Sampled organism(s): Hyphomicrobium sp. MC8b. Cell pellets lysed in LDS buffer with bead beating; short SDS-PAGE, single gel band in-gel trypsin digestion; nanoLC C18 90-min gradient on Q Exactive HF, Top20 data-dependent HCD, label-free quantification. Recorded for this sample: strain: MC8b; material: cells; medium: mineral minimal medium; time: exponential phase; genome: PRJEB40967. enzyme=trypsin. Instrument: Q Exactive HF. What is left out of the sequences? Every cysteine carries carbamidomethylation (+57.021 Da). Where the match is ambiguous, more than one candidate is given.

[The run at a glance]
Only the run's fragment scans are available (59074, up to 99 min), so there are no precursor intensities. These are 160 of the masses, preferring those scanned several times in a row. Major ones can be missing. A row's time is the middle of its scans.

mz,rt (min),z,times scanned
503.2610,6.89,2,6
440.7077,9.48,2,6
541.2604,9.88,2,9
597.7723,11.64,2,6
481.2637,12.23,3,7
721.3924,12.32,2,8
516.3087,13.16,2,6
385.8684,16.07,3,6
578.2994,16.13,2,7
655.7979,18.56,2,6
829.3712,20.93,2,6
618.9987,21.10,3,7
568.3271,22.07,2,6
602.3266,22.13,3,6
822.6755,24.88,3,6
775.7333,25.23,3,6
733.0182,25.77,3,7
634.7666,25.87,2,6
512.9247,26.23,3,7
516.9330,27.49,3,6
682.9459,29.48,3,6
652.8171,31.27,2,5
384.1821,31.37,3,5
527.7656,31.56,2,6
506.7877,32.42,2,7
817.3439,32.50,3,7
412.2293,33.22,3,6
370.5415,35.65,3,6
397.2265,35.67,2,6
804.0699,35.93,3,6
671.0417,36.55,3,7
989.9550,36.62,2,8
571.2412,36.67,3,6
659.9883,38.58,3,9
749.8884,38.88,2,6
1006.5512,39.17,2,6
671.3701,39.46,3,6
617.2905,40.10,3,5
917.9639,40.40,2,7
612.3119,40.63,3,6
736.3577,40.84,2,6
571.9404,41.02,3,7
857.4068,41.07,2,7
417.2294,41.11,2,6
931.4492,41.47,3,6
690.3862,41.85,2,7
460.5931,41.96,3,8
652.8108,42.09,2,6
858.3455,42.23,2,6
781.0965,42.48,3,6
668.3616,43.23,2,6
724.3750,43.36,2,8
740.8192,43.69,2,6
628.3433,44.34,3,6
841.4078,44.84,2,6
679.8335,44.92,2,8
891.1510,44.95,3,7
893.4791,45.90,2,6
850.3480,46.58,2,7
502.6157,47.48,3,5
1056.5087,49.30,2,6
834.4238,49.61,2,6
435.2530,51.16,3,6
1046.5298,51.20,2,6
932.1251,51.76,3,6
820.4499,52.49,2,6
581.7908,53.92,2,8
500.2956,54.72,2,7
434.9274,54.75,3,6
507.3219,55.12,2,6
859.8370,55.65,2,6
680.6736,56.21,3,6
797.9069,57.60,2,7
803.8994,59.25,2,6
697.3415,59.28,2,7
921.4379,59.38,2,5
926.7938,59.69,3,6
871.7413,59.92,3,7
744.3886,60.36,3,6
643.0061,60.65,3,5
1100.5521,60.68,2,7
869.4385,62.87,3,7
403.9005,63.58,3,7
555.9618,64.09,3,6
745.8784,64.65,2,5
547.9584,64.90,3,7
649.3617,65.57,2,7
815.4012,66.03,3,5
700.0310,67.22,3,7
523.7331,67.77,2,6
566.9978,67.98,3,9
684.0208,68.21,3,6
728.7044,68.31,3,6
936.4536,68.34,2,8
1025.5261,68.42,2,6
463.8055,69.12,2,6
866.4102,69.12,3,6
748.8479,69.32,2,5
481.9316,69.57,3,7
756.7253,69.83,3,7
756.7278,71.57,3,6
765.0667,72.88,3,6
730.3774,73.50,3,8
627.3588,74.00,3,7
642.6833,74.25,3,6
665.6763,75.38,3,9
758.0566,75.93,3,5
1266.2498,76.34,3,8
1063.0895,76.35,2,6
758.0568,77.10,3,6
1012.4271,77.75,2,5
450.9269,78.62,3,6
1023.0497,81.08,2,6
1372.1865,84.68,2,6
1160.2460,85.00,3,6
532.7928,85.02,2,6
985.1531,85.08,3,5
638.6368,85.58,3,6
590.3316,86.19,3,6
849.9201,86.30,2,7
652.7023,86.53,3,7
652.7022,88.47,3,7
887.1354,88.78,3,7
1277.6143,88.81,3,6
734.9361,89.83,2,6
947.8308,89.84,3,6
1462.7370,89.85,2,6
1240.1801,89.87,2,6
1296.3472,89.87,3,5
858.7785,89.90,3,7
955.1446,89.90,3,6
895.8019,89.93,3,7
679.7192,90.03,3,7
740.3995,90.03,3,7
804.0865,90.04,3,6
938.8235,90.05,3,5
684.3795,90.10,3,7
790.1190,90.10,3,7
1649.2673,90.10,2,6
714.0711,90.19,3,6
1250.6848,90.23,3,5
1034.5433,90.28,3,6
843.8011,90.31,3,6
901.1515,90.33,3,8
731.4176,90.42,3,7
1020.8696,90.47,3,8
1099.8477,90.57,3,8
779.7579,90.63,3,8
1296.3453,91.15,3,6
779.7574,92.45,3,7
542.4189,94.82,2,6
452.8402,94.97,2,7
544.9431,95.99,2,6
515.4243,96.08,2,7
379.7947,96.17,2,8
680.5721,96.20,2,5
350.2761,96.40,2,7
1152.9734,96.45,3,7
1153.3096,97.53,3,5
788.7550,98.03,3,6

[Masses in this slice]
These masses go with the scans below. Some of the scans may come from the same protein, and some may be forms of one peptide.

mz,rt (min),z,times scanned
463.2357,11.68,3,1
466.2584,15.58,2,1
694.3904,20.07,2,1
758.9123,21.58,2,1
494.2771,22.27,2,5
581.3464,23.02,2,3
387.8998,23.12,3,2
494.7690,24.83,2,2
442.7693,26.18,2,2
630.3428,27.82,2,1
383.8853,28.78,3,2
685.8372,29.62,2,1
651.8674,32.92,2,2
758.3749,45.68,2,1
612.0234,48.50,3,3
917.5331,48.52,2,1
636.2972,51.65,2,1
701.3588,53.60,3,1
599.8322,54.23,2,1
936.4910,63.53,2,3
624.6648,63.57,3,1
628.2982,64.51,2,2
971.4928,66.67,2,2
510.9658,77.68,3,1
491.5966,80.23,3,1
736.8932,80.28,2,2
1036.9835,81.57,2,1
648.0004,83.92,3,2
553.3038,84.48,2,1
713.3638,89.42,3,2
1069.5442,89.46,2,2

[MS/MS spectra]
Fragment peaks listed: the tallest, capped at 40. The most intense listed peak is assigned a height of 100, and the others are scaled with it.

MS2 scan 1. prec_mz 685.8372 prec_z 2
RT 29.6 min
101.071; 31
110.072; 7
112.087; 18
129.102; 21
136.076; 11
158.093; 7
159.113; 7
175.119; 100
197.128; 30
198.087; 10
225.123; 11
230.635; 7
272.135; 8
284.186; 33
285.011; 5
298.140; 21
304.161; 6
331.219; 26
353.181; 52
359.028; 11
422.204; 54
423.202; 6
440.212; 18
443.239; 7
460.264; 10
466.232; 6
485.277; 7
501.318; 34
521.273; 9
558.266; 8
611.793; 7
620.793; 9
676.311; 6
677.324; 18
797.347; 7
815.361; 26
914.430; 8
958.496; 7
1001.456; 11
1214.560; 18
Ion assignments: 175.119 [y1 +R] | 331.219 [y2 +R] | 460.264 [y3 +E] | 466.232 [y7++] | 225.123 [b2 +(pyro)-QI] | 353.181 [b3 +Q] | 440.212 [b4 +S] | 158.093 [y1-NH3] | 443.239 [y3-NH3] | 558.266 [y4-NH3] | 815.361 [y6-NH3] | 914.430 [y7-NH3] | 1001.456 [y8-NH3] | 422.204 [b4-H2O] | 521.273 [b5-H2O] | 197.128 [a2] | 677.324 [precursor-NH3++] | 101.071 [imm. Q] | 112.087 [imm. R-NH3]
Best match: (pyro)-QIQSVQEDERR
How sure: confident

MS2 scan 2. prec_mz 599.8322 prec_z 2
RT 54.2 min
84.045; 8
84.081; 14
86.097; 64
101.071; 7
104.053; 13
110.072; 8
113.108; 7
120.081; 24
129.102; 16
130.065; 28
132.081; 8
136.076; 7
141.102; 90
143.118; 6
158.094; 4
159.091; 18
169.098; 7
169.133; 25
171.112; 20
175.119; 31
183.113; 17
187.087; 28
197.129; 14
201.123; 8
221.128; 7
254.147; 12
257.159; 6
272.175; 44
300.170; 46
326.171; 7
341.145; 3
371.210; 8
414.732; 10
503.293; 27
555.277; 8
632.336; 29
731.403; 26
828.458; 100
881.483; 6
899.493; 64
Ion assignments: 175.119 [y1 +R] | 503.293 [y4 +TQV] | 632.336 [y5 +E] | 731.403 [y6 +V] | 828.458 [y7 +P] | 414.732 [y7++] | 899.493 [y8 +A] | 300.170 [b2 +LW] | 371.210 [b3 +A] | 158.094 [y1-NH3] | 257.159 [y2-NH3] | 881.483 [y8-H2O] | 272.175 [a2] | 141.102 [int. AP-CO] | 169.098 [int. AP] | 169.133 [int. PV-CO] | 197.129 [int. PV] | 326.171 [int. PVE] | 555.277 [int. PVETQ] | 84.045 [imm. E-H2O] | 86.097 [imm. L/I] | 101.071 [imm. Q] | 159.091 [imm. W]
Best match: LWAPVETQVR
How sure: confident

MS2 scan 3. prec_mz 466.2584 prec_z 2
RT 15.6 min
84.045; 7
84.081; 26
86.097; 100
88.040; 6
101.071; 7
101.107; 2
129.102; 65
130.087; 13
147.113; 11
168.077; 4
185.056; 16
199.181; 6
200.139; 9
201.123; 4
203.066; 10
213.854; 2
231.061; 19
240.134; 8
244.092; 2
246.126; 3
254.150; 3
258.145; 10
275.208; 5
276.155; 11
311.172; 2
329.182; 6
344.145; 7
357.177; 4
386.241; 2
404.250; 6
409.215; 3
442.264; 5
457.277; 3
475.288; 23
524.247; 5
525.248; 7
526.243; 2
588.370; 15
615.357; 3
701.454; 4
Ion assignments: 147.113 [y1 +K] | 276.155 [y2 +E] | 404.250 [y3 +K] | 475.288 [y4 +A] | 588.370 [y5 +I] | 701.454 [y6 +L] | 231.061 [b2 +DD] | 344.145 [b3 +L] | 129.102 [y1-H2O] | 130.087 [y1-NH3] | 258.145 [y2-H2O] | 386.241 [y3-H2O] | 457.277 [y4-H2O] | 88.040 [a1] | 203.066 [a2] | 200.139 [int. AK] | 311.172 [int. AKE-H2O] | 329.182 [int. AKE] | 442.264 [int. IAKE] | 84.045 [imm. E-H2O] | 84.081 [imm. K-NH3] | 86.097 [imm. L/I] | 101.107 [imm. K]
Best match: DDLIAKEK
How sure: confident

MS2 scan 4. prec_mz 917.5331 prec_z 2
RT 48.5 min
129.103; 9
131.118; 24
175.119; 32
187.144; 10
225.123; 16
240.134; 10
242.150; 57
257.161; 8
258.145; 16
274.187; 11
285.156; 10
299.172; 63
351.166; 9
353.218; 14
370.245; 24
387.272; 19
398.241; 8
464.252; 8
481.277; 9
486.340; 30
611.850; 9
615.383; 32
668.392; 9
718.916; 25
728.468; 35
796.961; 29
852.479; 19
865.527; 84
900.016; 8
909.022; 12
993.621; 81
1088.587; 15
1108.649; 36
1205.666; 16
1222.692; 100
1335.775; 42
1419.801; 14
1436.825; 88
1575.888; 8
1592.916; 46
Ion assignments: 175.119 [y1 +R] | 274.187 [y2 +V] | 387.272 [y3 +I] | 486.340 [y4 +V] | 615.383 [y5 +E] | 728.468 [y6 +I] | 865.527 [y7 +H] | 993.621 [y8 +K] | 1108.649 [y9 +D] | 1222.692 [y10 +N] | 611.850 [y10++] | 1335.775 [y11 +I] | 668.392 [y11++] | 1436.825 [y12 +T] | 718.916 [y12++] | 1592.916 [y14 +GV] | 796.961 [y14++] | 242.150 [b2 +LQ] | 299.172 [b3 +G] | 398.241 [b4 +V] | 257.161 [y2-NH3] | 370.245 [y3-NH3] | 1205.666 [y10-NH3] | 1419.801 [y12-NH3] | 1575.888 [y14-NH3] | 852.479 [y15-NH3++] | 225.123 [b2-NH3] | 481.277 [b5-H2O] | 1088.587 [b10-H2O] | 909.022 [precursor-NH3++] | 240.134 [int. GVT-H2O] | 258.145 [int. GVT] | 285.156 [int. QGV]
Best match: LQGVTINDKHIEVIVR
How sure: confident

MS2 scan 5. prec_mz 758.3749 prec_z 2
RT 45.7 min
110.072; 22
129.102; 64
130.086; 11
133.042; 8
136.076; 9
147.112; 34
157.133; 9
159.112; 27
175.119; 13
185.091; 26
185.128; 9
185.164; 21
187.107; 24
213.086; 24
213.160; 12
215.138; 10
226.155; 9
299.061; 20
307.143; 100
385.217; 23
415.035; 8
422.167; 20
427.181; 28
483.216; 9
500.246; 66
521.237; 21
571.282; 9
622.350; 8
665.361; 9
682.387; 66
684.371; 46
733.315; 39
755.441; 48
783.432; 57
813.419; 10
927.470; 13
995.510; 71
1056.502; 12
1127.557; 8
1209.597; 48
Ion assignments: none
Best match: none found

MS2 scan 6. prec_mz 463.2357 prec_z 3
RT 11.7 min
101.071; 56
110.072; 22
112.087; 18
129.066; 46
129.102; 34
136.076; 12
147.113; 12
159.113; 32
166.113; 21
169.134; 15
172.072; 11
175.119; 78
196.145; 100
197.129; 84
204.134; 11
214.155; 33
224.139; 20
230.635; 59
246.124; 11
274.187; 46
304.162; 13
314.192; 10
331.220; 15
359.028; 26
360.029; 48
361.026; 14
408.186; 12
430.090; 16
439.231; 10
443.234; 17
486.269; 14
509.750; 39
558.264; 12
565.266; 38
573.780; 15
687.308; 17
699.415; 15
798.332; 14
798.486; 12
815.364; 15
Ion assignments: 175.119 [y1 +R] | 331.220 [y2 +R] | 166.113 [y2++] | 230.635 [y3++ +E] | 509.750 [y8++] | 573.780 [y9++ +Q] | 314.192 [y2-NH3] | 443.234 [y3-NH3] | 558.264 [y4-NH3] | 687.308 [y5-NH3] | 815.364 [y6-NH3] | 408.186 [y6-NH3++] | 565.266 [y9-NH3++] | 224.139 [b2-H2O] | 439.231 [b4-H2O] | 101.071 [a1] | 214.155 [a2] | 112.087 [imm. R-NH3]
Best match: QIQSVQEDERR
How sure: confident

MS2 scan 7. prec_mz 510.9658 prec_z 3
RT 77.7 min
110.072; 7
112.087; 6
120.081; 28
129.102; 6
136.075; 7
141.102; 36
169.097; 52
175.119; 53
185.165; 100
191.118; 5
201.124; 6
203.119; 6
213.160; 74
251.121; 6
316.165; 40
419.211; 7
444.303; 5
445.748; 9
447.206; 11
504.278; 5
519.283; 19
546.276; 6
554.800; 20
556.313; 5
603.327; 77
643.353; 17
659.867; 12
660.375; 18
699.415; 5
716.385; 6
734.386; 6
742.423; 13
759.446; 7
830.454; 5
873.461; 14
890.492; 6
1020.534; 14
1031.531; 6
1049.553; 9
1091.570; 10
Ion assignments: 175.119 [y1 +R] | 444.303 [y3 +LR] | 660.375 [y5 +SE] | 759.446 [y6 +V] | 890.492 [y7 +M] | 445.748 [y7++] | 519.283 [y8++ +F] | 554.800 [y9++ +A] | 603.327 [y10++ +P] | 659.867 [y11++ +I] | 213.160 [b2 +VL] | 556.313 [y4-NH3] | 643.353 [y5-NH3] | 742.423 [y6-NH3] | 873.461 [y7-NH3] | 1020.534 [y8-NH3] | 1091.570 [y9-NH3] | 185.165 [a2] | 141.102 [int. PA-CO] | 169.097 [int. PA] | 316.165 [int. PAF] | 447.206 [int. PAFM] | 546.276 [int. PAFMV] | 112.087 [imm. R-NH3] | 120.081 [imm. F]
Best match: VLIPAFMVSELRR
How sure: confident

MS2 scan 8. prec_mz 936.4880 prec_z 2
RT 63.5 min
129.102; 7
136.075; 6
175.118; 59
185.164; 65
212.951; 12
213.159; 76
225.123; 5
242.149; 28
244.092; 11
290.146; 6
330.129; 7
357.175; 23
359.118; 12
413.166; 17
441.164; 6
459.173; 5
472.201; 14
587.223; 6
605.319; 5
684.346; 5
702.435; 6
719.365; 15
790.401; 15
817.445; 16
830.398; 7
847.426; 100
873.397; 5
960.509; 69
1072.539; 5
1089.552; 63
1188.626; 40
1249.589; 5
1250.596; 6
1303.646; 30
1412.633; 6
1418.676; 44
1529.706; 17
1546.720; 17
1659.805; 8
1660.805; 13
Ion assignments: 175.118 [y1 +R] | 290.146 [y2 +D] | 605.319 [y5 +TTI] | 719.365 [y6 +N] | 790.401 [y7 +A] | 847.426 [y8 +G] | 960.509 [y9 +I] | 1089.552 [y10 +E] | 1188.626 [y11 +V] | 1303.646 [y12 +D] | 1418.676 [y13 +D] | 1546.720 [y14 +Q] | 1659.805 [y15 +I] | 830.398 [y15++] | 213.159 [b2 +VI] | 684.346 [b6] | 1072.539 [y10-NH3] | 1529.706 [y14-NH3] | 185.164 [a2] | 242.149 [int. IQ] | 244.092 [int. QD] | 330.129 [int. DDV] | 357.175 [int. IQD] | 359.118 [int. QDD] | 459.173 [int. DDVE] | 472.201 [int. IQDD] | 1660.805 [y15 isotope]
Best match: VIIQDDVEIGANTTIDR
How sure: confident

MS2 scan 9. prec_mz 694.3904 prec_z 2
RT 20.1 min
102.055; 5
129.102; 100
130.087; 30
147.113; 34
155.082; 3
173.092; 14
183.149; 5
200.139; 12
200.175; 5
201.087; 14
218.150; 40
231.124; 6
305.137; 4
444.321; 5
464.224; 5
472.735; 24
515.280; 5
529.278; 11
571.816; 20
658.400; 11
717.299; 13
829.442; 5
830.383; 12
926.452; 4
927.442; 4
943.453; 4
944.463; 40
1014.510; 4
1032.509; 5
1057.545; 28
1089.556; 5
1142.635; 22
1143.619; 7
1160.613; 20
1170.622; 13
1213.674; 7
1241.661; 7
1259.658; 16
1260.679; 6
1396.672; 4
Ion assignments: 147.113 [y1 +K] | 218.150 [y2 +A] | 444.321 [y4 +LI] | 1089.556 [y9] | 1160.613 [y10 +A] | 1259.658 [y11 +V] | 829.442 [b7] | 944.463 [b8 +D] | 472.735 [b8++] | 1057.545 [b9 +L] | 529.278 [b9++] | 1170.622 [b10 +I] | 1241.661 [b11 +A] | 129.102 [y1-H2O] | 130.087 [y1-NH3] | 200.139 [y2-H2O] | 926.452 [b8-H2O] | 927.442 [b8-NH3] | 464.224 [b8-NH3++] | 200.175 [a2] | 1142.635 [a10] | 1213.674 [a11]
Best match: KVAMQRDDLIAK
How sure: confident

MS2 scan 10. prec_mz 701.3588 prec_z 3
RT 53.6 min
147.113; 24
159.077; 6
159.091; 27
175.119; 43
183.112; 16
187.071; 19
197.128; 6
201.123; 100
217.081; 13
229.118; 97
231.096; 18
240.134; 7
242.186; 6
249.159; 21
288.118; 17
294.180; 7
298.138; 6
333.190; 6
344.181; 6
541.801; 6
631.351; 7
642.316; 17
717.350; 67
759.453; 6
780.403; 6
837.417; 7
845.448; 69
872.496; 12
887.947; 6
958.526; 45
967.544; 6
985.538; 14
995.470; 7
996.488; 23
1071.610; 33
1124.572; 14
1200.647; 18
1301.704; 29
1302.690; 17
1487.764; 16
Ion assignments: 175.119 [y1 +R] | 717.350 [y6] | 845.448 [y7 +K] | 958.526 [y8 +I] | 1071.610 [y9 +L] | 1200.647 [y10 +E] | 1301.704 [y11 +T] | 1487.764 [y13 +GE] | 837.417 [y15++ +DA] | 887.947 [y16++ +T] | 229.118 [b2 +VE] | 642.316 [y5-H2O] | 201.123 [a2] | 159.077 [int. DA-CO] | 187.071 [int. DA] | 217.081 [int. TD] | 231.096 [int. ET] | 242.186 [int. IK] | 288.118 [int. TDA] | 344.181 [int. TEL]
Best match: VEVTDAGETELIKGEQLDR
How sure: confident

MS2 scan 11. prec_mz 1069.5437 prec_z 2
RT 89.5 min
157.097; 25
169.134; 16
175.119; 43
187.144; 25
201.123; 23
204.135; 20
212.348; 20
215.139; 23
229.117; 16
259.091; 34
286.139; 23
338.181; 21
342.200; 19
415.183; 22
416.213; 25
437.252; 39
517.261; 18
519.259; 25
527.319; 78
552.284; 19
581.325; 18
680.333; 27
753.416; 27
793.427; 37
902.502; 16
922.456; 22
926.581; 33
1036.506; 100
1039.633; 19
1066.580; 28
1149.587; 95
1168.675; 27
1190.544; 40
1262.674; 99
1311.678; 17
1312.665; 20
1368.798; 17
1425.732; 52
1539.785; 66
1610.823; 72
Ion assignments: 175.119 [y1 +R] | 338.181 [y2 +Y] | 437.252 [y3 +V] | 552.284 [y4 +D] | 680.333 [y5 +Q] | 793.427 [y6 +I] | 922.456 [y7 +E] | 1036.506 [y8 +N] | 1149.587 [y9 +I] | 1262.674 [y10 +L] | 1425.732 [y11 +Y] | 1539.785 [y12 +N] | 1610.823 [y13 +A] | 157.097 [b2 +GV] | 286.139 [b3 +E] | 415.183 [b4 +E] | 201.123 [int. VE-CO] | 229.117 [int. VE] | 259.091 [int. EE]
Best match: GVEELANYLINEIQDVYR
How sure: confident

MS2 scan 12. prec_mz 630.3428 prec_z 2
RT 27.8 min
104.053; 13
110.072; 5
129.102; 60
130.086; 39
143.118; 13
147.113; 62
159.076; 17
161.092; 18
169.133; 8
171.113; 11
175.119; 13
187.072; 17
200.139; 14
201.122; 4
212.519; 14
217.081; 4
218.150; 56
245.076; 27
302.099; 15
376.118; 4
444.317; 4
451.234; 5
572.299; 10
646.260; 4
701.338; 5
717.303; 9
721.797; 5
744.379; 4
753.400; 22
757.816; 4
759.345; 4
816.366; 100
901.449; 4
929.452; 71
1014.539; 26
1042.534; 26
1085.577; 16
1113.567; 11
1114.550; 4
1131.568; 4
Compared with scan 9, this peptide measures about 128.10 Da lighter. Recurring here: scan 9's y1, y2 and y4. Moved by the same mass: scan 9's b7 to 701.338 (b6 here), b8 to 816.366 (b7 here), b9 to 929.452 (b8 here), b10 to 1042.534 (b9 here), b11 to 1113.567 (b10 here).
Ion assignments: 147.113 [y1 +K] | 218.150 [y2 +A] | 444.317 [y4 +LI] | 171.113 [b2 +VA] | 701.338 [b6] | 816.366 [b7 +D] | 929.452 [b8 +L] | 1042.534 [b9 +I] | 1113.567 [b10 +A] | 129.102 [y1-H2O] | 130.086 [y1-NH3] | 200.139 [y2-H2O] | 201.122 [y2-NH3] | 572.299 [y10-NH3++] | 143.118 [a2] | 901.449 [a8] | 1014.539 [a9] | 1085.577 [a10] | 104.053 [imm. M]
Best match: VAMQRDDLIAK
How sure: confident

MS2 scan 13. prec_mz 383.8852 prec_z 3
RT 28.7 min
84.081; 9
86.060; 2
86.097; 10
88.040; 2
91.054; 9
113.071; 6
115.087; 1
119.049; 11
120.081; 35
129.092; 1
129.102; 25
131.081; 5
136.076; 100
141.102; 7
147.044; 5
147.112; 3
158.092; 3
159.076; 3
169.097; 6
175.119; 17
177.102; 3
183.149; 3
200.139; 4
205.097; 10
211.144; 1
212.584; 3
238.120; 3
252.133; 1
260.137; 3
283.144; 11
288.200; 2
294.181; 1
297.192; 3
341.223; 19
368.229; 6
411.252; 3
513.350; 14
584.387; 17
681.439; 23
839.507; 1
Ion assignments: 175.119 [y1 +R] | 288.200 [y2 +L] | 513.350 [y4 +KP] | 584.387 [y5 +A] | 681.439 [y6 +P] | 341.223 [y6++] | 839.507 [y8 +GT] | 158.092 [y1-NH3] | 368.229 [y3-NH3] | 411.252 [y8-H2O++] | 283.144 [a2] | 131.081 [int. GT-CO] | 141.102 [int. PA-CO] | 159.076 [int. GT] | 169.097 [int. PA] | 177.102 [int. FG-CO] | 183.149 [int. PL-CO] | 200.139 [int. AK] | 205.097 [int. FG] | 211.144 [int. PL] | 297.192 [int. PAK] | 84.081 [imm. K-NH3] | 86.097 [imm. L/I] | 120.081 [imm. F] | 136.076 [imm. Y]
Best match: YFGTPAKPLR
How sure: confident

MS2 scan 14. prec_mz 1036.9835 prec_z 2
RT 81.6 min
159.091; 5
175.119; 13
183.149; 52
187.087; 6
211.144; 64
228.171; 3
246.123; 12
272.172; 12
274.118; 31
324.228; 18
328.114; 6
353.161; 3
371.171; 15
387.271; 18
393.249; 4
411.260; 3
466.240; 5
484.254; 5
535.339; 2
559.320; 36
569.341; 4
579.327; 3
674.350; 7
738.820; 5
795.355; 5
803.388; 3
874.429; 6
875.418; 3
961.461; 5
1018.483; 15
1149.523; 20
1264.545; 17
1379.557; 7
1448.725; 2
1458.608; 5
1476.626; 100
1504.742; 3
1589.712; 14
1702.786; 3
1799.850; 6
Ion assignments: 175.119 [y1 +R] | 387.271 [y3 +LV] | 559.320 [y5 +GD] | 674.350 [y6 +D] | 961.461 [y9 +EAS] | 1018.483 [y10 +G] | 1149.523 [y11 +M] | 1264.545 [y12 +D] | 1379.557 [y13 +D] | 1476.626 [y14 +P] | 738.820 [y14++] | 1589.712 [y15 +L] | 795.355 [y15++] | 1702.786 [y16 +I] | 1799.850 [y17 +P] | 274.118 [b2 +SW] | 371.171 [b3 +P] | 484.254 [b4 +I] | 1458.608 [y14-H2O] | 353.161 [b3-H2O] | 466.240 [b4-H2O] | 579.327 [b5-H2O] | 246.123 [a2] | 183.149 [int. PI-CO] | 211.144 [int. PI] | 324.228 [int. PIL] | 328.114 [int. PDD] | 159.091 [imm. W]
Best match: SWPILPDDMGEASDGDLVR
How sure: confident

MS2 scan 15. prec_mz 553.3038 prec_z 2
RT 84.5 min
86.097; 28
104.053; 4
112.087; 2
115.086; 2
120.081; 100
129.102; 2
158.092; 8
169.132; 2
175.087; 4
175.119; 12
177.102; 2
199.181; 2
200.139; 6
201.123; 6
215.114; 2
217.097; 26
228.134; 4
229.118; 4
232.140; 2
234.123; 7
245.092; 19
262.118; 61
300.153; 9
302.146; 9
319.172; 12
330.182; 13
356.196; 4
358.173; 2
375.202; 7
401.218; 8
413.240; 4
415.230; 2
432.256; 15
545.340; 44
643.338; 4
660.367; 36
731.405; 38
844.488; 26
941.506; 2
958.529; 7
Ion assignments: 175.119 [y1 +R] | 319.172 [y3 +GS] | 432.256 [y4 +L] | 545.340 [y5 +L] | 660.367 [y6 +D] | 731.405 [y7 +A] | 844.488 [y8 +L] | 958.529 [y9 +N] | 262.118 [b2 +FN] | 375.202 [b3 +L] | 158.092 [y1-NH3] | 302.146 [y3-NH3] | 415.230 [y4-NH3] | 643.338 [y6-NH3] | 941.506 [y9-NH3] | 245.092 [b2-NH3] | 358.173 [b3-NH3] | 234.123 [a2] | 200.139 [int. NL-CO] | 201.123 [int. DL-CO] | 228.134 [int. NL] | 229.118 [int. DL] | 300.153 [int. LAD] | 413.240 [int. LADL] | 86.097 [imm. L/I] | 112.087 [imm. R-NH3] | 120.081 [imm. F]
Best match: FNLADLLGSR
How sure: confident

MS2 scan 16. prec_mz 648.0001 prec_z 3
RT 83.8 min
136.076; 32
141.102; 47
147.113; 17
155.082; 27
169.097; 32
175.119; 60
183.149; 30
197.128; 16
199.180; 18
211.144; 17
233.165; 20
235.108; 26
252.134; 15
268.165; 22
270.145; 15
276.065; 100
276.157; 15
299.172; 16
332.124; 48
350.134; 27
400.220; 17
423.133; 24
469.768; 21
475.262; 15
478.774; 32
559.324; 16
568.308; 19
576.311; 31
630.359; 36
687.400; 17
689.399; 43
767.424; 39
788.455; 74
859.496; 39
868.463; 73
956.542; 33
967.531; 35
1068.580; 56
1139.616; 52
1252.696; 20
Ion assignments: 175.119 [y1 +R] | 559.324 [y5] | 630.359 [y6 +A] | 868.463 [y8 +TH] | 967.531 [y9 +V] | 1068.580 [y10 +T] | 1139.616 [y11 +A] | 1252.696 [y12 +L] | 276.065 [b2 +DC] | 423.133 [b3 +F] | 475.262 [y9-H2O++] | 155.082 [int. GP] | 183.149 [int. PL-CO] | 211.144 [int. PL] | 268.165 [int. IGP]
Best match: DCFIGPLATVTHALVGDR
How sure: confident

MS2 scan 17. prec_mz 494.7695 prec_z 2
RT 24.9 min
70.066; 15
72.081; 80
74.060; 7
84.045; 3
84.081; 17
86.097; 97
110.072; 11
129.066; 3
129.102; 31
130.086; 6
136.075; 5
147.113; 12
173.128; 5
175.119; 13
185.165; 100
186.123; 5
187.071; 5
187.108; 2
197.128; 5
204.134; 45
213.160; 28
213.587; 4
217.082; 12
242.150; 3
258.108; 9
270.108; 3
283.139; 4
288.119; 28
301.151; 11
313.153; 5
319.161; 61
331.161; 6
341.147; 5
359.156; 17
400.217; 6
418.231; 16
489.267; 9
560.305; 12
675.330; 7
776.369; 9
Ion assignments: 147.113 [y1 +K] | 204.134 [y2 +G] | 319.161 [y3 +N(deam)] | 418.231 [y4 +V] | 489.267 [y5 +A] | 560.305 [y6 +A] | 675.330 [y7 +D] | 213.160 [b2 +VL] | 129.102 [y1-H2O] | 130.086 [y1-NH3] | 186.123 [y2-H2O] | 187.108 [y2-NH3] | 301.151 [y3-H2O] | 400.217 [y4-H2O] | 185.165 [a2] | 187.071 [int. DA] | 217.082 [int. TD] | 242.150 [int. AAV] | 258.108 [int. DAA] | 270.108 [int. TDA-H2O] | 288.119 [int. TDA] | 359.156 [int. TDAA] | 72.081 [imm. V] | 74.060 [imm. T] | 84.081 [imm. K-NH3] | 86.097 [imm. L/I]
Best match: VLTDAAVN(deam)GK
How sure: confident

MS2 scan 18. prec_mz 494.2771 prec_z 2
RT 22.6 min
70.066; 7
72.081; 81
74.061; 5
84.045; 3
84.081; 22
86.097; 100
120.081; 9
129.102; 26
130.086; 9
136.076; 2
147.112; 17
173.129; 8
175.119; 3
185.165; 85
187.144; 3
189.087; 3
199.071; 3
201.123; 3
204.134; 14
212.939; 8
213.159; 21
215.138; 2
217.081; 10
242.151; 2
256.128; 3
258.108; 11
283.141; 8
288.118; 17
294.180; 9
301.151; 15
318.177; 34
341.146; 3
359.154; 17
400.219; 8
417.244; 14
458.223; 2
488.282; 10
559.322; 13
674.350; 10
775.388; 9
Relative to scan 17, this peptide measures about 0.98 Da lighter. Shared peaks include that scan's b2, y1 and y2. Shifted by that mass: scan 17's y3 to 318.177, y4 to 417.244, y5 to 488.282, y6 to 559.322, y7 to 674.350.
Ion assignments: 147.112 [y1 +K] | 204.134 [y2 +G] | 318.177 [y3 +N] | 417.244 [y4 +V] | 488.282 [y5 +A] | 559.322 [y6 +A] | 674.350 [y7 +D] | 775.388 [y8 +T] | 213.159 [b2 +VL] | 129.102 [y1-H2O] | 130.086 [y1-NH3] | 301.151 [y3-NH3] | 400.219 [y4-NH3] | 185.165 [a2] | 187.144 [int. LT-CO] | 189.087 [int. TD-CO] | 199.071 [int. TD-H2O] | 215.138 [int. LT] | 217.081 [int. TD] | 242.151 [int. AAV] | 258.108 [int. DAA] | 288.118 [int. TDA] | 359.154 [int. TDAA] | 72.081 [imm. V] | 74.061 [imm. T] | 84.081 [imm. K-NH3] | 86.097 [imm. L/I]
Best match: VLTDAAVNGK
How sure: confident

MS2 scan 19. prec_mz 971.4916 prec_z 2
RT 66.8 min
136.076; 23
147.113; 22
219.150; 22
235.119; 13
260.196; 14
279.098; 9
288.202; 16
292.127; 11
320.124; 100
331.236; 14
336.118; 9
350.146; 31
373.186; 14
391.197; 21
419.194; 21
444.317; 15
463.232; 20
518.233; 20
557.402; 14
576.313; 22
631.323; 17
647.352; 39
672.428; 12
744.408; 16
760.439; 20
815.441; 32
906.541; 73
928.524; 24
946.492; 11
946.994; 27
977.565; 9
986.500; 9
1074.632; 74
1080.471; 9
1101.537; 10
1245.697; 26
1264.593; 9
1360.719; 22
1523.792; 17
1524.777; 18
Ion assignments: 147.113 [y1 +K] | 260.196 [y2 +I] | 331.236 [y3 +A] | 444.317 [y4 +L] | 557.402 [y5 +I] | 672.428 [y6 +D] | 906.541 [y8 +PH] | 1074.632 [y10 +PA] | 1245.697 [y12 +GN] | 1360.719 [y13 +D] | 1523.792 [y14 +Y] | 320.124 [b3 +GDF] | 419.194 [b4 +V] | 292.127 [a3] | 391.197 [a4] | 235.119 [int. PH] | 279.098 [int. YD] | 336.118 [int. YDG] | 350.146 [int. PHD] | 463.232 [int. PHDI] | 518.233 [int. PAPHD] | 576.313 [int. PHDIL] | 631.323 [int. PAPHDI] | 647.352 [int. PHDILA] | 136.076 [imm. Y]
Best match: GDFVYDGNPAPHDILAIK
How sure: confident

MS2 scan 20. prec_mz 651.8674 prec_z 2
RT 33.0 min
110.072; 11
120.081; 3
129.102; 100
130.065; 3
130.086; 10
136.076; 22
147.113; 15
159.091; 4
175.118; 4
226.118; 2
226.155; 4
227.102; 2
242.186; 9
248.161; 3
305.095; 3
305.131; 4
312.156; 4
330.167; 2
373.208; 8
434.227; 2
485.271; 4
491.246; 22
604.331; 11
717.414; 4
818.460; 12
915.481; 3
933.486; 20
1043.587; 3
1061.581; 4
Ion assignments: 147.113 [y1 +K] | 434.227 [y4 +E(me)GS] | 491.246 [y5 +G] | 604.331 [y6 +I] | 717.414 [y7 +I] | 818.460 [y8 +T] | 933.486 [y9 +D] | 1061.581 [y10 +K] | 485.271 [b5] | 129.102 [y1-H2O] | 130.086 [y1-NH3] | 915.481 [y9-H2O] | 312.156 [int. DTI-H2O] | 330.167 [int. DTI]
Best match: GALKDTIIGE(me)GSK
How sure: leaning

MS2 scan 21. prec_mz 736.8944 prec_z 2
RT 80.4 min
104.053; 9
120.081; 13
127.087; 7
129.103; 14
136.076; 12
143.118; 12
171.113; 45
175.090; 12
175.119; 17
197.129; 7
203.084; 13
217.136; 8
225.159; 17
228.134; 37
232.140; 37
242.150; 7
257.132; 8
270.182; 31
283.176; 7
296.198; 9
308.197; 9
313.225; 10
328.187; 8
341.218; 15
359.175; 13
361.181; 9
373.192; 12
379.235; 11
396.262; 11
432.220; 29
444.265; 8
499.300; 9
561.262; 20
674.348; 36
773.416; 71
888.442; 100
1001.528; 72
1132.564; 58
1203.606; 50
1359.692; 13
Ion assignments: 175.119 [y1 +R] | 232.140 [y2 +G] | 361.181 [y3 +E] | 432.220 [y4 +A] | 561.262 [y5 +E] | 674.348 [y6 +L] | 773.416 [y7 +V] | 888.442 [y8 +D] | 1001.528 [y9 +I] | 1132.564 [y10 +M] | 1203.606 [y11 +A] | 1359.692 [y13 +GV] | 171.113 [b2 +IG] | 270.182 [b3 +V] | 341.218 [b4 +A] | 143.118 [a2] | 313.225 [a4] | 175.090 [int. AM-CO] | 203.084 [int. AM] | 228.134 [int. GVA] | 328.187 [int. IDV] | 359.175 [int. GVAM] | 104.053 [imm. M]
Best match: IGVAMIDVLEAEGR
How sure: confident

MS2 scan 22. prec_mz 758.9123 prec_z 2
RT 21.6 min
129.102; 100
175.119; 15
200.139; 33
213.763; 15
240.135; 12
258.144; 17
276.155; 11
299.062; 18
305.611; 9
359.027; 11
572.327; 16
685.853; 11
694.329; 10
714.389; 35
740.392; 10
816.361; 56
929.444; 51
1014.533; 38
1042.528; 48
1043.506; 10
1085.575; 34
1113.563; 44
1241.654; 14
Against scan 12, this peptide measures about 257.14 Da heavier. Recurring here: that scan's b7, b8, b9 and b10.
Ion assignments: 276.155 [y2 +EK] | 816.361 [b7] | 929.444 [b8 +L] | 1042.528 [b9 +I] | 1113.563 [b10 +A] | 1241.654 [b11 +K] | 685.853 [b12++ +E] | 129.102 [y1-H2O] | 258.144 [y2-H2O] | 1014.533 [a9] | 1085.575 [a10] | 200.139 [int. AK]
Best match: VAMQRDDLIAKEK
How sure: fairly confident

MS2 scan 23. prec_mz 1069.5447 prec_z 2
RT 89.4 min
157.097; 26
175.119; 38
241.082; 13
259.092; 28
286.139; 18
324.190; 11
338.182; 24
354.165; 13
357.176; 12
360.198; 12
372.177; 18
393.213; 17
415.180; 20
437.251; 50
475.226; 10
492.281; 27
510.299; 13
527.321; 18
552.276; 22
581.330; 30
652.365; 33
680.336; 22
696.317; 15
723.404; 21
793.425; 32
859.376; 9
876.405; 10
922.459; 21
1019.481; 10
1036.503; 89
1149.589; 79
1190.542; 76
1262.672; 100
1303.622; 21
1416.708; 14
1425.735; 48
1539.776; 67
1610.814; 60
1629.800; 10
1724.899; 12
The same precursor as scan 11 and at about the same time. Shared peaks include that scan's y6, y7, y8, y9, y10, y11, y12 and y13.
Ion assignments: 175.119 [y1 +R] | 338.182 [y2 +Y] | 437.251 [y3 +V] | 552.276 [y4 +D] | 680.336 [y5 +Q] | 793.425 [y6 +I] | 922.459 [y7 +E] | 1036.503 [y8 +N] | 1149.589 [y9 +I] | 1262.672 [y10 +L] | 1425.735 [y11 +Y] | 1539.776 [y12 +N] | 1610.814 [y13 +A] | 157.097 [b2 +GV] | 286.139 [b3 +E] | 415.180 [b4 +E] | 876.405 [b8] | 1019.481 [y8-NH3] | 696.317 [b7-NH3] | 859.376 [b8-NH3] | 241.082 [int. EE-H2O] | 259.092 [int. EE] | 354.165 [int. EEL-H2O] | 357.176 [int. INE] | 372.177 [int. EEL]
Best match: GVEELANYLINEIQDVYR
How sure: confident

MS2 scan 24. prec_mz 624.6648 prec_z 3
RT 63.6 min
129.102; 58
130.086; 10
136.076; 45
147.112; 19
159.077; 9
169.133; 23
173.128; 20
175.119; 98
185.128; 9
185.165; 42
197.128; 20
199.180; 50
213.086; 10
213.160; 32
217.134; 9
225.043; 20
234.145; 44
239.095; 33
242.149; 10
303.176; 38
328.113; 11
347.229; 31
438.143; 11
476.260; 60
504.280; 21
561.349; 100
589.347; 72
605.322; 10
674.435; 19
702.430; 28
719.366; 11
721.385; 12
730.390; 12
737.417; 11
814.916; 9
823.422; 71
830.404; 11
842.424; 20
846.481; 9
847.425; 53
The same neutral mass as scan 8, at another charge and at about the same time. Recurring here: scan 8's b2, y1, y5, y6, y8 and y15++.
Ion assignments: 175.119 [y1 +R] | 504.280 [y4 +TID] | 605.322 [y5 +T] | 719.366 [y6 +N] | 847.425 [y8 +GA] | 830.404 [y15++] | 213.160 [b2 +VI] | 185.165 [a2] | 242.149 [int. IGA]
Best match: VIIQDDVEIGANTTIDR
How sure: fairly confident

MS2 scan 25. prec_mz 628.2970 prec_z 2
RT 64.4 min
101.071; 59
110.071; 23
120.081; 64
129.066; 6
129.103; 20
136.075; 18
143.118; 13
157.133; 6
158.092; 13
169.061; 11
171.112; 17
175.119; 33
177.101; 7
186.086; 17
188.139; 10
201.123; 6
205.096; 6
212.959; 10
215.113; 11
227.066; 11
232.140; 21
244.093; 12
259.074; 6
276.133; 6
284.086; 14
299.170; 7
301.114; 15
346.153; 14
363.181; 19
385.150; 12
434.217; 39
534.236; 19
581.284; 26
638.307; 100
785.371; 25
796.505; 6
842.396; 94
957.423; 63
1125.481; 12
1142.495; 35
Ion assignments: 175.119 [y1 +R] | 232.140 [y2 +G] | 363.181 [y3 +M] | 434.217 [y4 +A] | 581.284 [y5 +F] | 638.307 [y6 +G] | 785.371 [y7 +F] | 842.396 [y8 +G] | 957.423 [y9 +D] | 1142.495 [y11 +GQ] | 171.112 [b2 +IG] | 299.170 [b3 +Q] | 158.092 [y1-NH3] | 215.113 [y2-NH3] | 346.153 [y3-NH3] | 534.236 [y10-H2O++] | 1125.481 [y11-NH3] | 143.118 [a2] | 177.101 [int. GF-CO] | 186.086 [int. GQ] | 205.096 [int. GF] | 244.093 [int. QD] | 276.133 [int. GFA] | 301.114 [int. GQD] | 101.071 [imm. Q] | 120.081 [imm. F]
Best match: IGQDGFGFAMGR
How sure: confident

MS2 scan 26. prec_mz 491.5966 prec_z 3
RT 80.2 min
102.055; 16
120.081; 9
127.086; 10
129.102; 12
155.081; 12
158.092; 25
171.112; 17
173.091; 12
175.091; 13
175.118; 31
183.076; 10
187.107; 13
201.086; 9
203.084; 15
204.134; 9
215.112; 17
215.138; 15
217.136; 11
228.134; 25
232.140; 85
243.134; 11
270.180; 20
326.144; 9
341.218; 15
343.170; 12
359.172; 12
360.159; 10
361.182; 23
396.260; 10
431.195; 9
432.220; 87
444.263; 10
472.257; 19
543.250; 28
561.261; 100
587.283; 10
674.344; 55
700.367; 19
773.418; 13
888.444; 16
Same neutral mass as scan 21, at another charge and at about the same time. The peaks in common include that scan's y1, y2, y3, y4, y5, y6, y7 and y8.
Ion assignments: 175.118 [y1 +R] | 232.140 [y2 +G] | 361.182 [y3 +E] | 432.220 [y4 +A] | 561.261 [y5 +E] | 674.344 [y6 +L] | 773.418 [y7 +V] | 888.444 [y8 +D] | 171.112 [b2 +IG] | 270.180 [b3 +V] | 341.218 [b4 +A] | 472.257 [b5 +M] | 700.367 [b7 +ID] | 158.092 [y1-NH3] | 215.112 [y2-NH3] | 343.170 [y3-H2O] | 543.250 [y5-H2O] | 444.263 [a5] | 173.091 [int. EA-CO] | 175.091 [int. AM-CO] | 183.076 [int. EA-H2O] | 201.086 [int. EA] | 203.084 [int. AM] | 215.138 [int. LE-CO] | 228.134 [int. GVA] | 243.134 [int. LE] | 359.172 [int. GVAM] | 360.159 [int. MID] | 431.195 [int. AMID] | 102.055 [imm. E]
Best match: IGVAMIDVLEAEGR
How sure: confident

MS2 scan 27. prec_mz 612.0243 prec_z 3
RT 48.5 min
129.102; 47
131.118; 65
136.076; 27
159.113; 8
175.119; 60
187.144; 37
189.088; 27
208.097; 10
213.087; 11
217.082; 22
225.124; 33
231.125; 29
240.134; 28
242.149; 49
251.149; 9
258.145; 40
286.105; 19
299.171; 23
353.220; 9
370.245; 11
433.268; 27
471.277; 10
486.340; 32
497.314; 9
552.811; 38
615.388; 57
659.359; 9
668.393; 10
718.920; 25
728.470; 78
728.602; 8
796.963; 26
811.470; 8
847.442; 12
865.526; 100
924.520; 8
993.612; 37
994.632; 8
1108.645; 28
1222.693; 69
The same neutral mass as scan 4, at another charge and at about the same time. Recurring here: that scan's y6, y7, y8, y9, y10, y11++, y12++ and y14++.
Ion assignments: 175.119 [y1 +R] | 486.340 [y4 +VIV] | 615.388 [y5 +E] | 728.470 [y6 +I] | 865.526 [y7 +H] | 433.268 [y7++] | 993.612 [y8 +K] | 497.314 [y8++] | 1108.645 [y9 +D] | 1222.693 [y10 +N] | 668.393 [y11++ +I] | 718.920 [y12++ +T] | 796.963 [y14++ +GV] | 242.149 [b2 +LQ] | 299.171 [b3 +G] | 370.245 [y3-NH3] | 225.124 [b2-NH3] | 240.134 [int. GVT-H2O] | 251.149 [int. HI] | 258.145 [int. GVT]
Best match: LQGVTINDKHIEVIVR
How sure: confident

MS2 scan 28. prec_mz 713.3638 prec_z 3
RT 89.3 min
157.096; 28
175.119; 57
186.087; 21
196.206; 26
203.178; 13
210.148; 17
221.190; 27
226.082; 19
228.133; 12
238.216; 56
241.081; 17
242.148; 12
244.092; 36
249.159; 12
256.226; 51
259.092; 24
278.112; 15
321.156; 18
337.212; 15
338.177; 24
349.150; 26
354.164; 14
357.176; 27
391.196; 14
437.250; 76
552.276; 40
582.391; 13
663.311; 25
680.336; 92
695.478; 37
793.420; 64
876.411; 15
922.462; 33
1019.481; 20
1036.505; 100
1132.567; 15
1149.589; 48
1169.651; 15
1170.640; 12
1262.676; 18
The same neutral mass as scan 11, in a different charge state and at about the same time. Recurring here: that scan's y3, y4, y5, y6, y7, y8, y9 and y10.
Ion assignments: 175.119 [y1 +R] | 437.250 [y3 +VY] | 552.276 [y4 +D] | 680.336 [y5 +Q] | 793.420 [y6 +I] | 922.462 [y7 +E] | 1036.505 [y8 +N] | 1149.589 [y9 +I] | 1262.676 [y10 +L] | 157.096 [b2 +GV] | 876.411 [b8] | 321.156 [y2-NH3] | 663.311 [y5-NH3] | 1019.481 [y8-NH3] | 1132.567 [y9-NH3] | 186.087 [int. AN] | 226.082 [int. NE-H2O] | 228.133 [int. IN] | 241.081 [int. EE-H2O] | 242.148 [int. IQ] | 244.092 [int. NE] | 259.092 [int. EE] | 278.112 [int. NY] | 349.150 [int. ANY] | 357.176 [int. INE] | 391.196 [int. NYL]
Best match: GVEELANYLINEIQDVYR
How sure: confident

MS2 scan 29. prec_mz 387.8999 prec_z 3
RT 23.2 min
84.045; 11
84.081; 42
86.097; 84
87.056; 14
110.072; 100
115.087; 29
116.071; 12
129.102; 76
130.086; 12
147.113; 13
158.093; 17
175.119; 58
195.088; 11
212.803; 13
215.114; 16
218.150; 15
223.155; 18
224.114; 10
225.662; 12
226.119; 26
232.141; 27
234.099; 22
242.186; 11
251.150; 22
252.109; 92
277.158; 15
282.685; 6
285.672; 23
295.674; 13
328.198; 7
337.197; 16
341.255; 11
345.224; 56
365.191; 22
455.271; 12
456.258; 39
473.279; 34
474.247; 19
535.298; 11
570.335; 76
Ion assignments: 175.119 [y1 +R] | 232.141 [y2 +G] | 345.224 [y3 +I] | 473.279 [y4 +Q] | 570.335 [y5 +P] | 285.672 [y5++] | 252.109 [b3 +GGH] | 365.191 [b4 +L] | 158.093 [y1-NH3] | 215.114 [y2-NH3] | 328.198 [y3-NH3] | 455.271 [y4-H2O] | 456.258 [y4-NH3] | 277.158 [y5-NH3++] | 234.099 [b3-H2O] | 87.056 [a2] | 224.114 [a3] | 337.197 [a4] | 195.088 [int. GH] | 223.155 [int. HL-CO] | 226.119 [int. PQ] | 242.186 [int. LK] | 251.150 [int. HL] | 341.255 [int. LKV] | 84.045 [imm. Q-NH3] | 84.081 [imm. K-NH3] | 86.097 [imm. L/I] | 110.072 [imm. H]
Best match: GGHLKVPQIGR
How sure: confident

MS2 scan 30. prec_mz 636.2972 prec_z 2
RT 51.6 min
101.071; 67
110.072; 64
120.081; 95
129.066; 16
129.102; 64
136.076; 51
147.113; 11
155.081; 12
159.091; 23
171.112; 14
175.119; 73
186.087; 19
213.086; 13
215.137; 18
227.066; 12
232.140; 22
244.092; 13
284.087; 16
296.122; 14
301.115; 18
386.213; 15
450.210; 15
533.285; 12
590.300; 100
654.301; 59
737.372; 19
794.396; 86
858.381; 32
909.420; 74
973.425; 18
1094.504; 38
Relative to scan 25, the neutral mass is about 16.00 Da heavier. The peaks in common include scan 25's b2, y1 and y2. Shifted by that mass: scan 25's y4 to 450.210, y6 to 654.301, y8 to 858.381, y9 to 973.425.
Ion assignments: 175.119 [y1 +R] | 232.140 [y2 +G] | 450.210 [y4 +AM(ox)] | 654.301 [y6 +GF] | 858.381 [y8 +GF] | 973.425 [y9 +D] | 171.112 [b2 +IG] | 386.213 [y4-CH4SO] | 533.285 [y5-CH4SO] | 590.300 [y6-CH4SO] | 737.372 [y7-CH4SO] | 794.396 [y8-CH4SO] | 909.420 [y9-CH4SO] | 1094.504 [y11-CH4SO] | 301.115 [int. GQD] | 101.071 [imm. Q] | 120.081 [imm. F]
Best match: IGQDGFGFAM(ox)GR
How sure: confident

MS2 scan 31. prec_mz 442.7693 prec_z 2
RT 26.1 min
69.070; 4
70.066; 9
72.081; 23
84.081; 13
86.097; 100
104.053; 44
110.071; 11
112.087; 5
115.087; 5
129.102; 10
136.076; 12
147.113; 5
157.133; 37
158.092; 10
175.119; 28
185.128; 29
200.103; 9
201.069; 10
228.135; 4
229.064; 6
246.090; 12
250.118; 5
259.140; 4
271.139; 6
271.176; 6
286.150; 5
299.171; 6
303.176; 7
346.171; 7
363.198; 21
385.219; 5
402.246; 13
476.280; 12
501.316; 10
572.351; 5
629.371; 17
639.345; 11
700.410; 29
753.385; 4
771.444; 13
Ion assignments: 175.119 [y1 +R] | 303.176 [y3 +GA] | 402.246 [y4 +V] | 501.316 [y5 +V] | 572.351 [y6 +A] | 629.371 [y7 +G] | 700.410 [y8 +A] | 771.444 [y9 +A] | 185.128 [b2 +IA] | 158.092 [y1-NH3] | 286.150 [y3-NH3] | 385.219 [y4-NH3] | 157.133 [a2] | 200.103 [int. AAG] | 228.135 [int. GAV] | 271.139 [int. AAGA] | 299.171 [int. AGAV] | 72.081 [imm. V] | 86.097 [imm. L/I] | 112.087 [imm. R-NH3]
Best match: IAAGAVVGAR
How sure: confident

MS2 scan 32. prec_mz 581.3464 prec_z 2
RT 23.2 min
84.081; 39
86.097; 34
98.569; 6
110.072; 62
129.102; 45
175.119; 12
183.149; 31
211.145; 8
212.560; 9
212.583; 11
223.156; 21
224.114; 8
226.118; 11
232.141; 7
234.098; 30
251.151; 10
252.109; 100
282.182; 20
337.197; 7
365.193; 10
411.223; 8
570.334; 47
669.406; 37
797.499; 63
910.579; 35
Same neutral mass as scan 29, in a different charge state and at about the same time. Shared peaks include that scan's b3, b4, y1, y2 and y5.
Ion assignments: 175.119 [y1 +R] | 232.141 [y2 +G] | 570.334 [y5 +PQI] | 669.406 [y6 +V] | 797.499 [y7 +K] | 910.579 [y8 +L] | 252.109 [b3 +GGH] | 365.193 [b4 +L] | 234.098 [b3-H2O] | 224.114 [a3] | 337.197 [a4] | 223.156 [int. HL-CO] | 226.118 [int. PQ] | 251.151 [int. HL] | 84.081 [imm. K-NH3] | 86.097 [imm. L/I] | 110.072 [imm. H]
Best match: GGHLKVPQIGR
How sure: confident

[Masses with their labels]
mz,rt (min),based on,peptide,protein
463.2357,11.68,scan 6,QIQSVQEDERR,-
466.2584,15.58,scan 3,DDLIAKEK,rpoC
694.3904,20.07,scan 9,KVAMQRDDLIAK,rpoC
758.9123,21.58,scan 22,VAMQRDDLIAKEK,rpoC
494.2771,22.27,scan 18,VLTDAAVNGK,rpoC
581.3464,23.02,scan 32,GGHLKVPQIGR,a variant or close relative of lpxD
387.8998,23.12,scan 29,GGHLKVPQIGR,a variant or close relative of lpxD
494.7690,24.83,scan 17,VLTDAAVN(deam)GK,rpoC
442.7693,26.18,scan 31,IAAGAVVGAR,a variant or close relative of lpxD
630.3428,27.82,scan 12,VAMQRDDLIAK,rpoC
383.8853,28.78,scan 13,YFGTPAKPLR,lpxD
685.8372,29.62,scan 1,(pyro)-QIQSVQEDERR,-
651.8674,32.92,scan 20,GALKDTIIGE(me)GSK (uncertain),"lpxD, if the peptide is right"
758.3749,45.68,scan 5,unassigned,-
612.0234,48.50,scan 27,LQGVTINDKHIEVIVR,rpoC
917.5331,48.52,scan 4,LQGVTINDKHIEVIVR,rpoC
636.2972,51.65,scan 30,IGQDGFGFAM(ox)GR,lpxD
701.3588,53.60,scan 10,VEVTDAGETELIKGEQLDR,rpoC
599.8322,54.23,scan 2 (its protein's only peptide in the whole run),LWAPVETQVR,LTXXQ motif family protein (A0A1I7MY48) (rests on one peptide)
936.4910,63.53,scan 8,VIIQDDVEIGANTTIDR,lpxD
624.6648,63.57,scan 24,VIIQDDVEIGANTTIDR,lpxD
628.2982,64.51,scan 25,IGQDGFGFAMGR,lpxD
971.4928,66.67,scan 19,GDFVYDGNPAPHDILAIK,rpoC
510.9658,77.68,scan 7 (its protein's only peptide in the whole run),VLIPAFMVSELRR,fliP (rests on one peptide)
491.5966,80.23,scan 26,IGVAMIDVLEAEGR,-
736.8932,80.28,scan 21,IGVAMIDVLEAEGR,-
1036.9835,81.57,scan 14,SWPILPDDMGEASDGDLVR,-
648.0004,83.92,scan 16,DCFIGPLATVTHALVGDR,lpxD
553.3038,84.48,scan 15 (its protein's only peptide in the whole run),FNLADLLGSR,Outer membrane protein (A0A1I7N2R9) (rests on one peptide)
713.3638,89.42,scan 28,GVEELANYLINEIQDVYR,rpoC
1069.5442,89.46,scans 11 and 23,GVEELANYLINEIQDVYR,rpoC

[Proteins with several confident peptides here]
- Scans 3, 4, 9, 10, 11, 12, 17, 18, 19, 22, 23, 27 and 28: 9 peptides of DNA-directed RNA polymerase subunit beta' (rpoC, A0A1I7ND08, Hyphomicrobium facile). These scans cover residues 1201-1252, 1258-1276, 1325-1334 and 1364-1377 of its 1406 residues.
- Scans 8, 13, 16, 24, 25, 29, 30, 31 and 32: 6 peptides of UDP-3-O-acylglucosamine N-acyltransferase (lpxD, A0A1I7NFW3, Hyphomicrobium facile) or of its close relatives. Scan 20 may belong here too.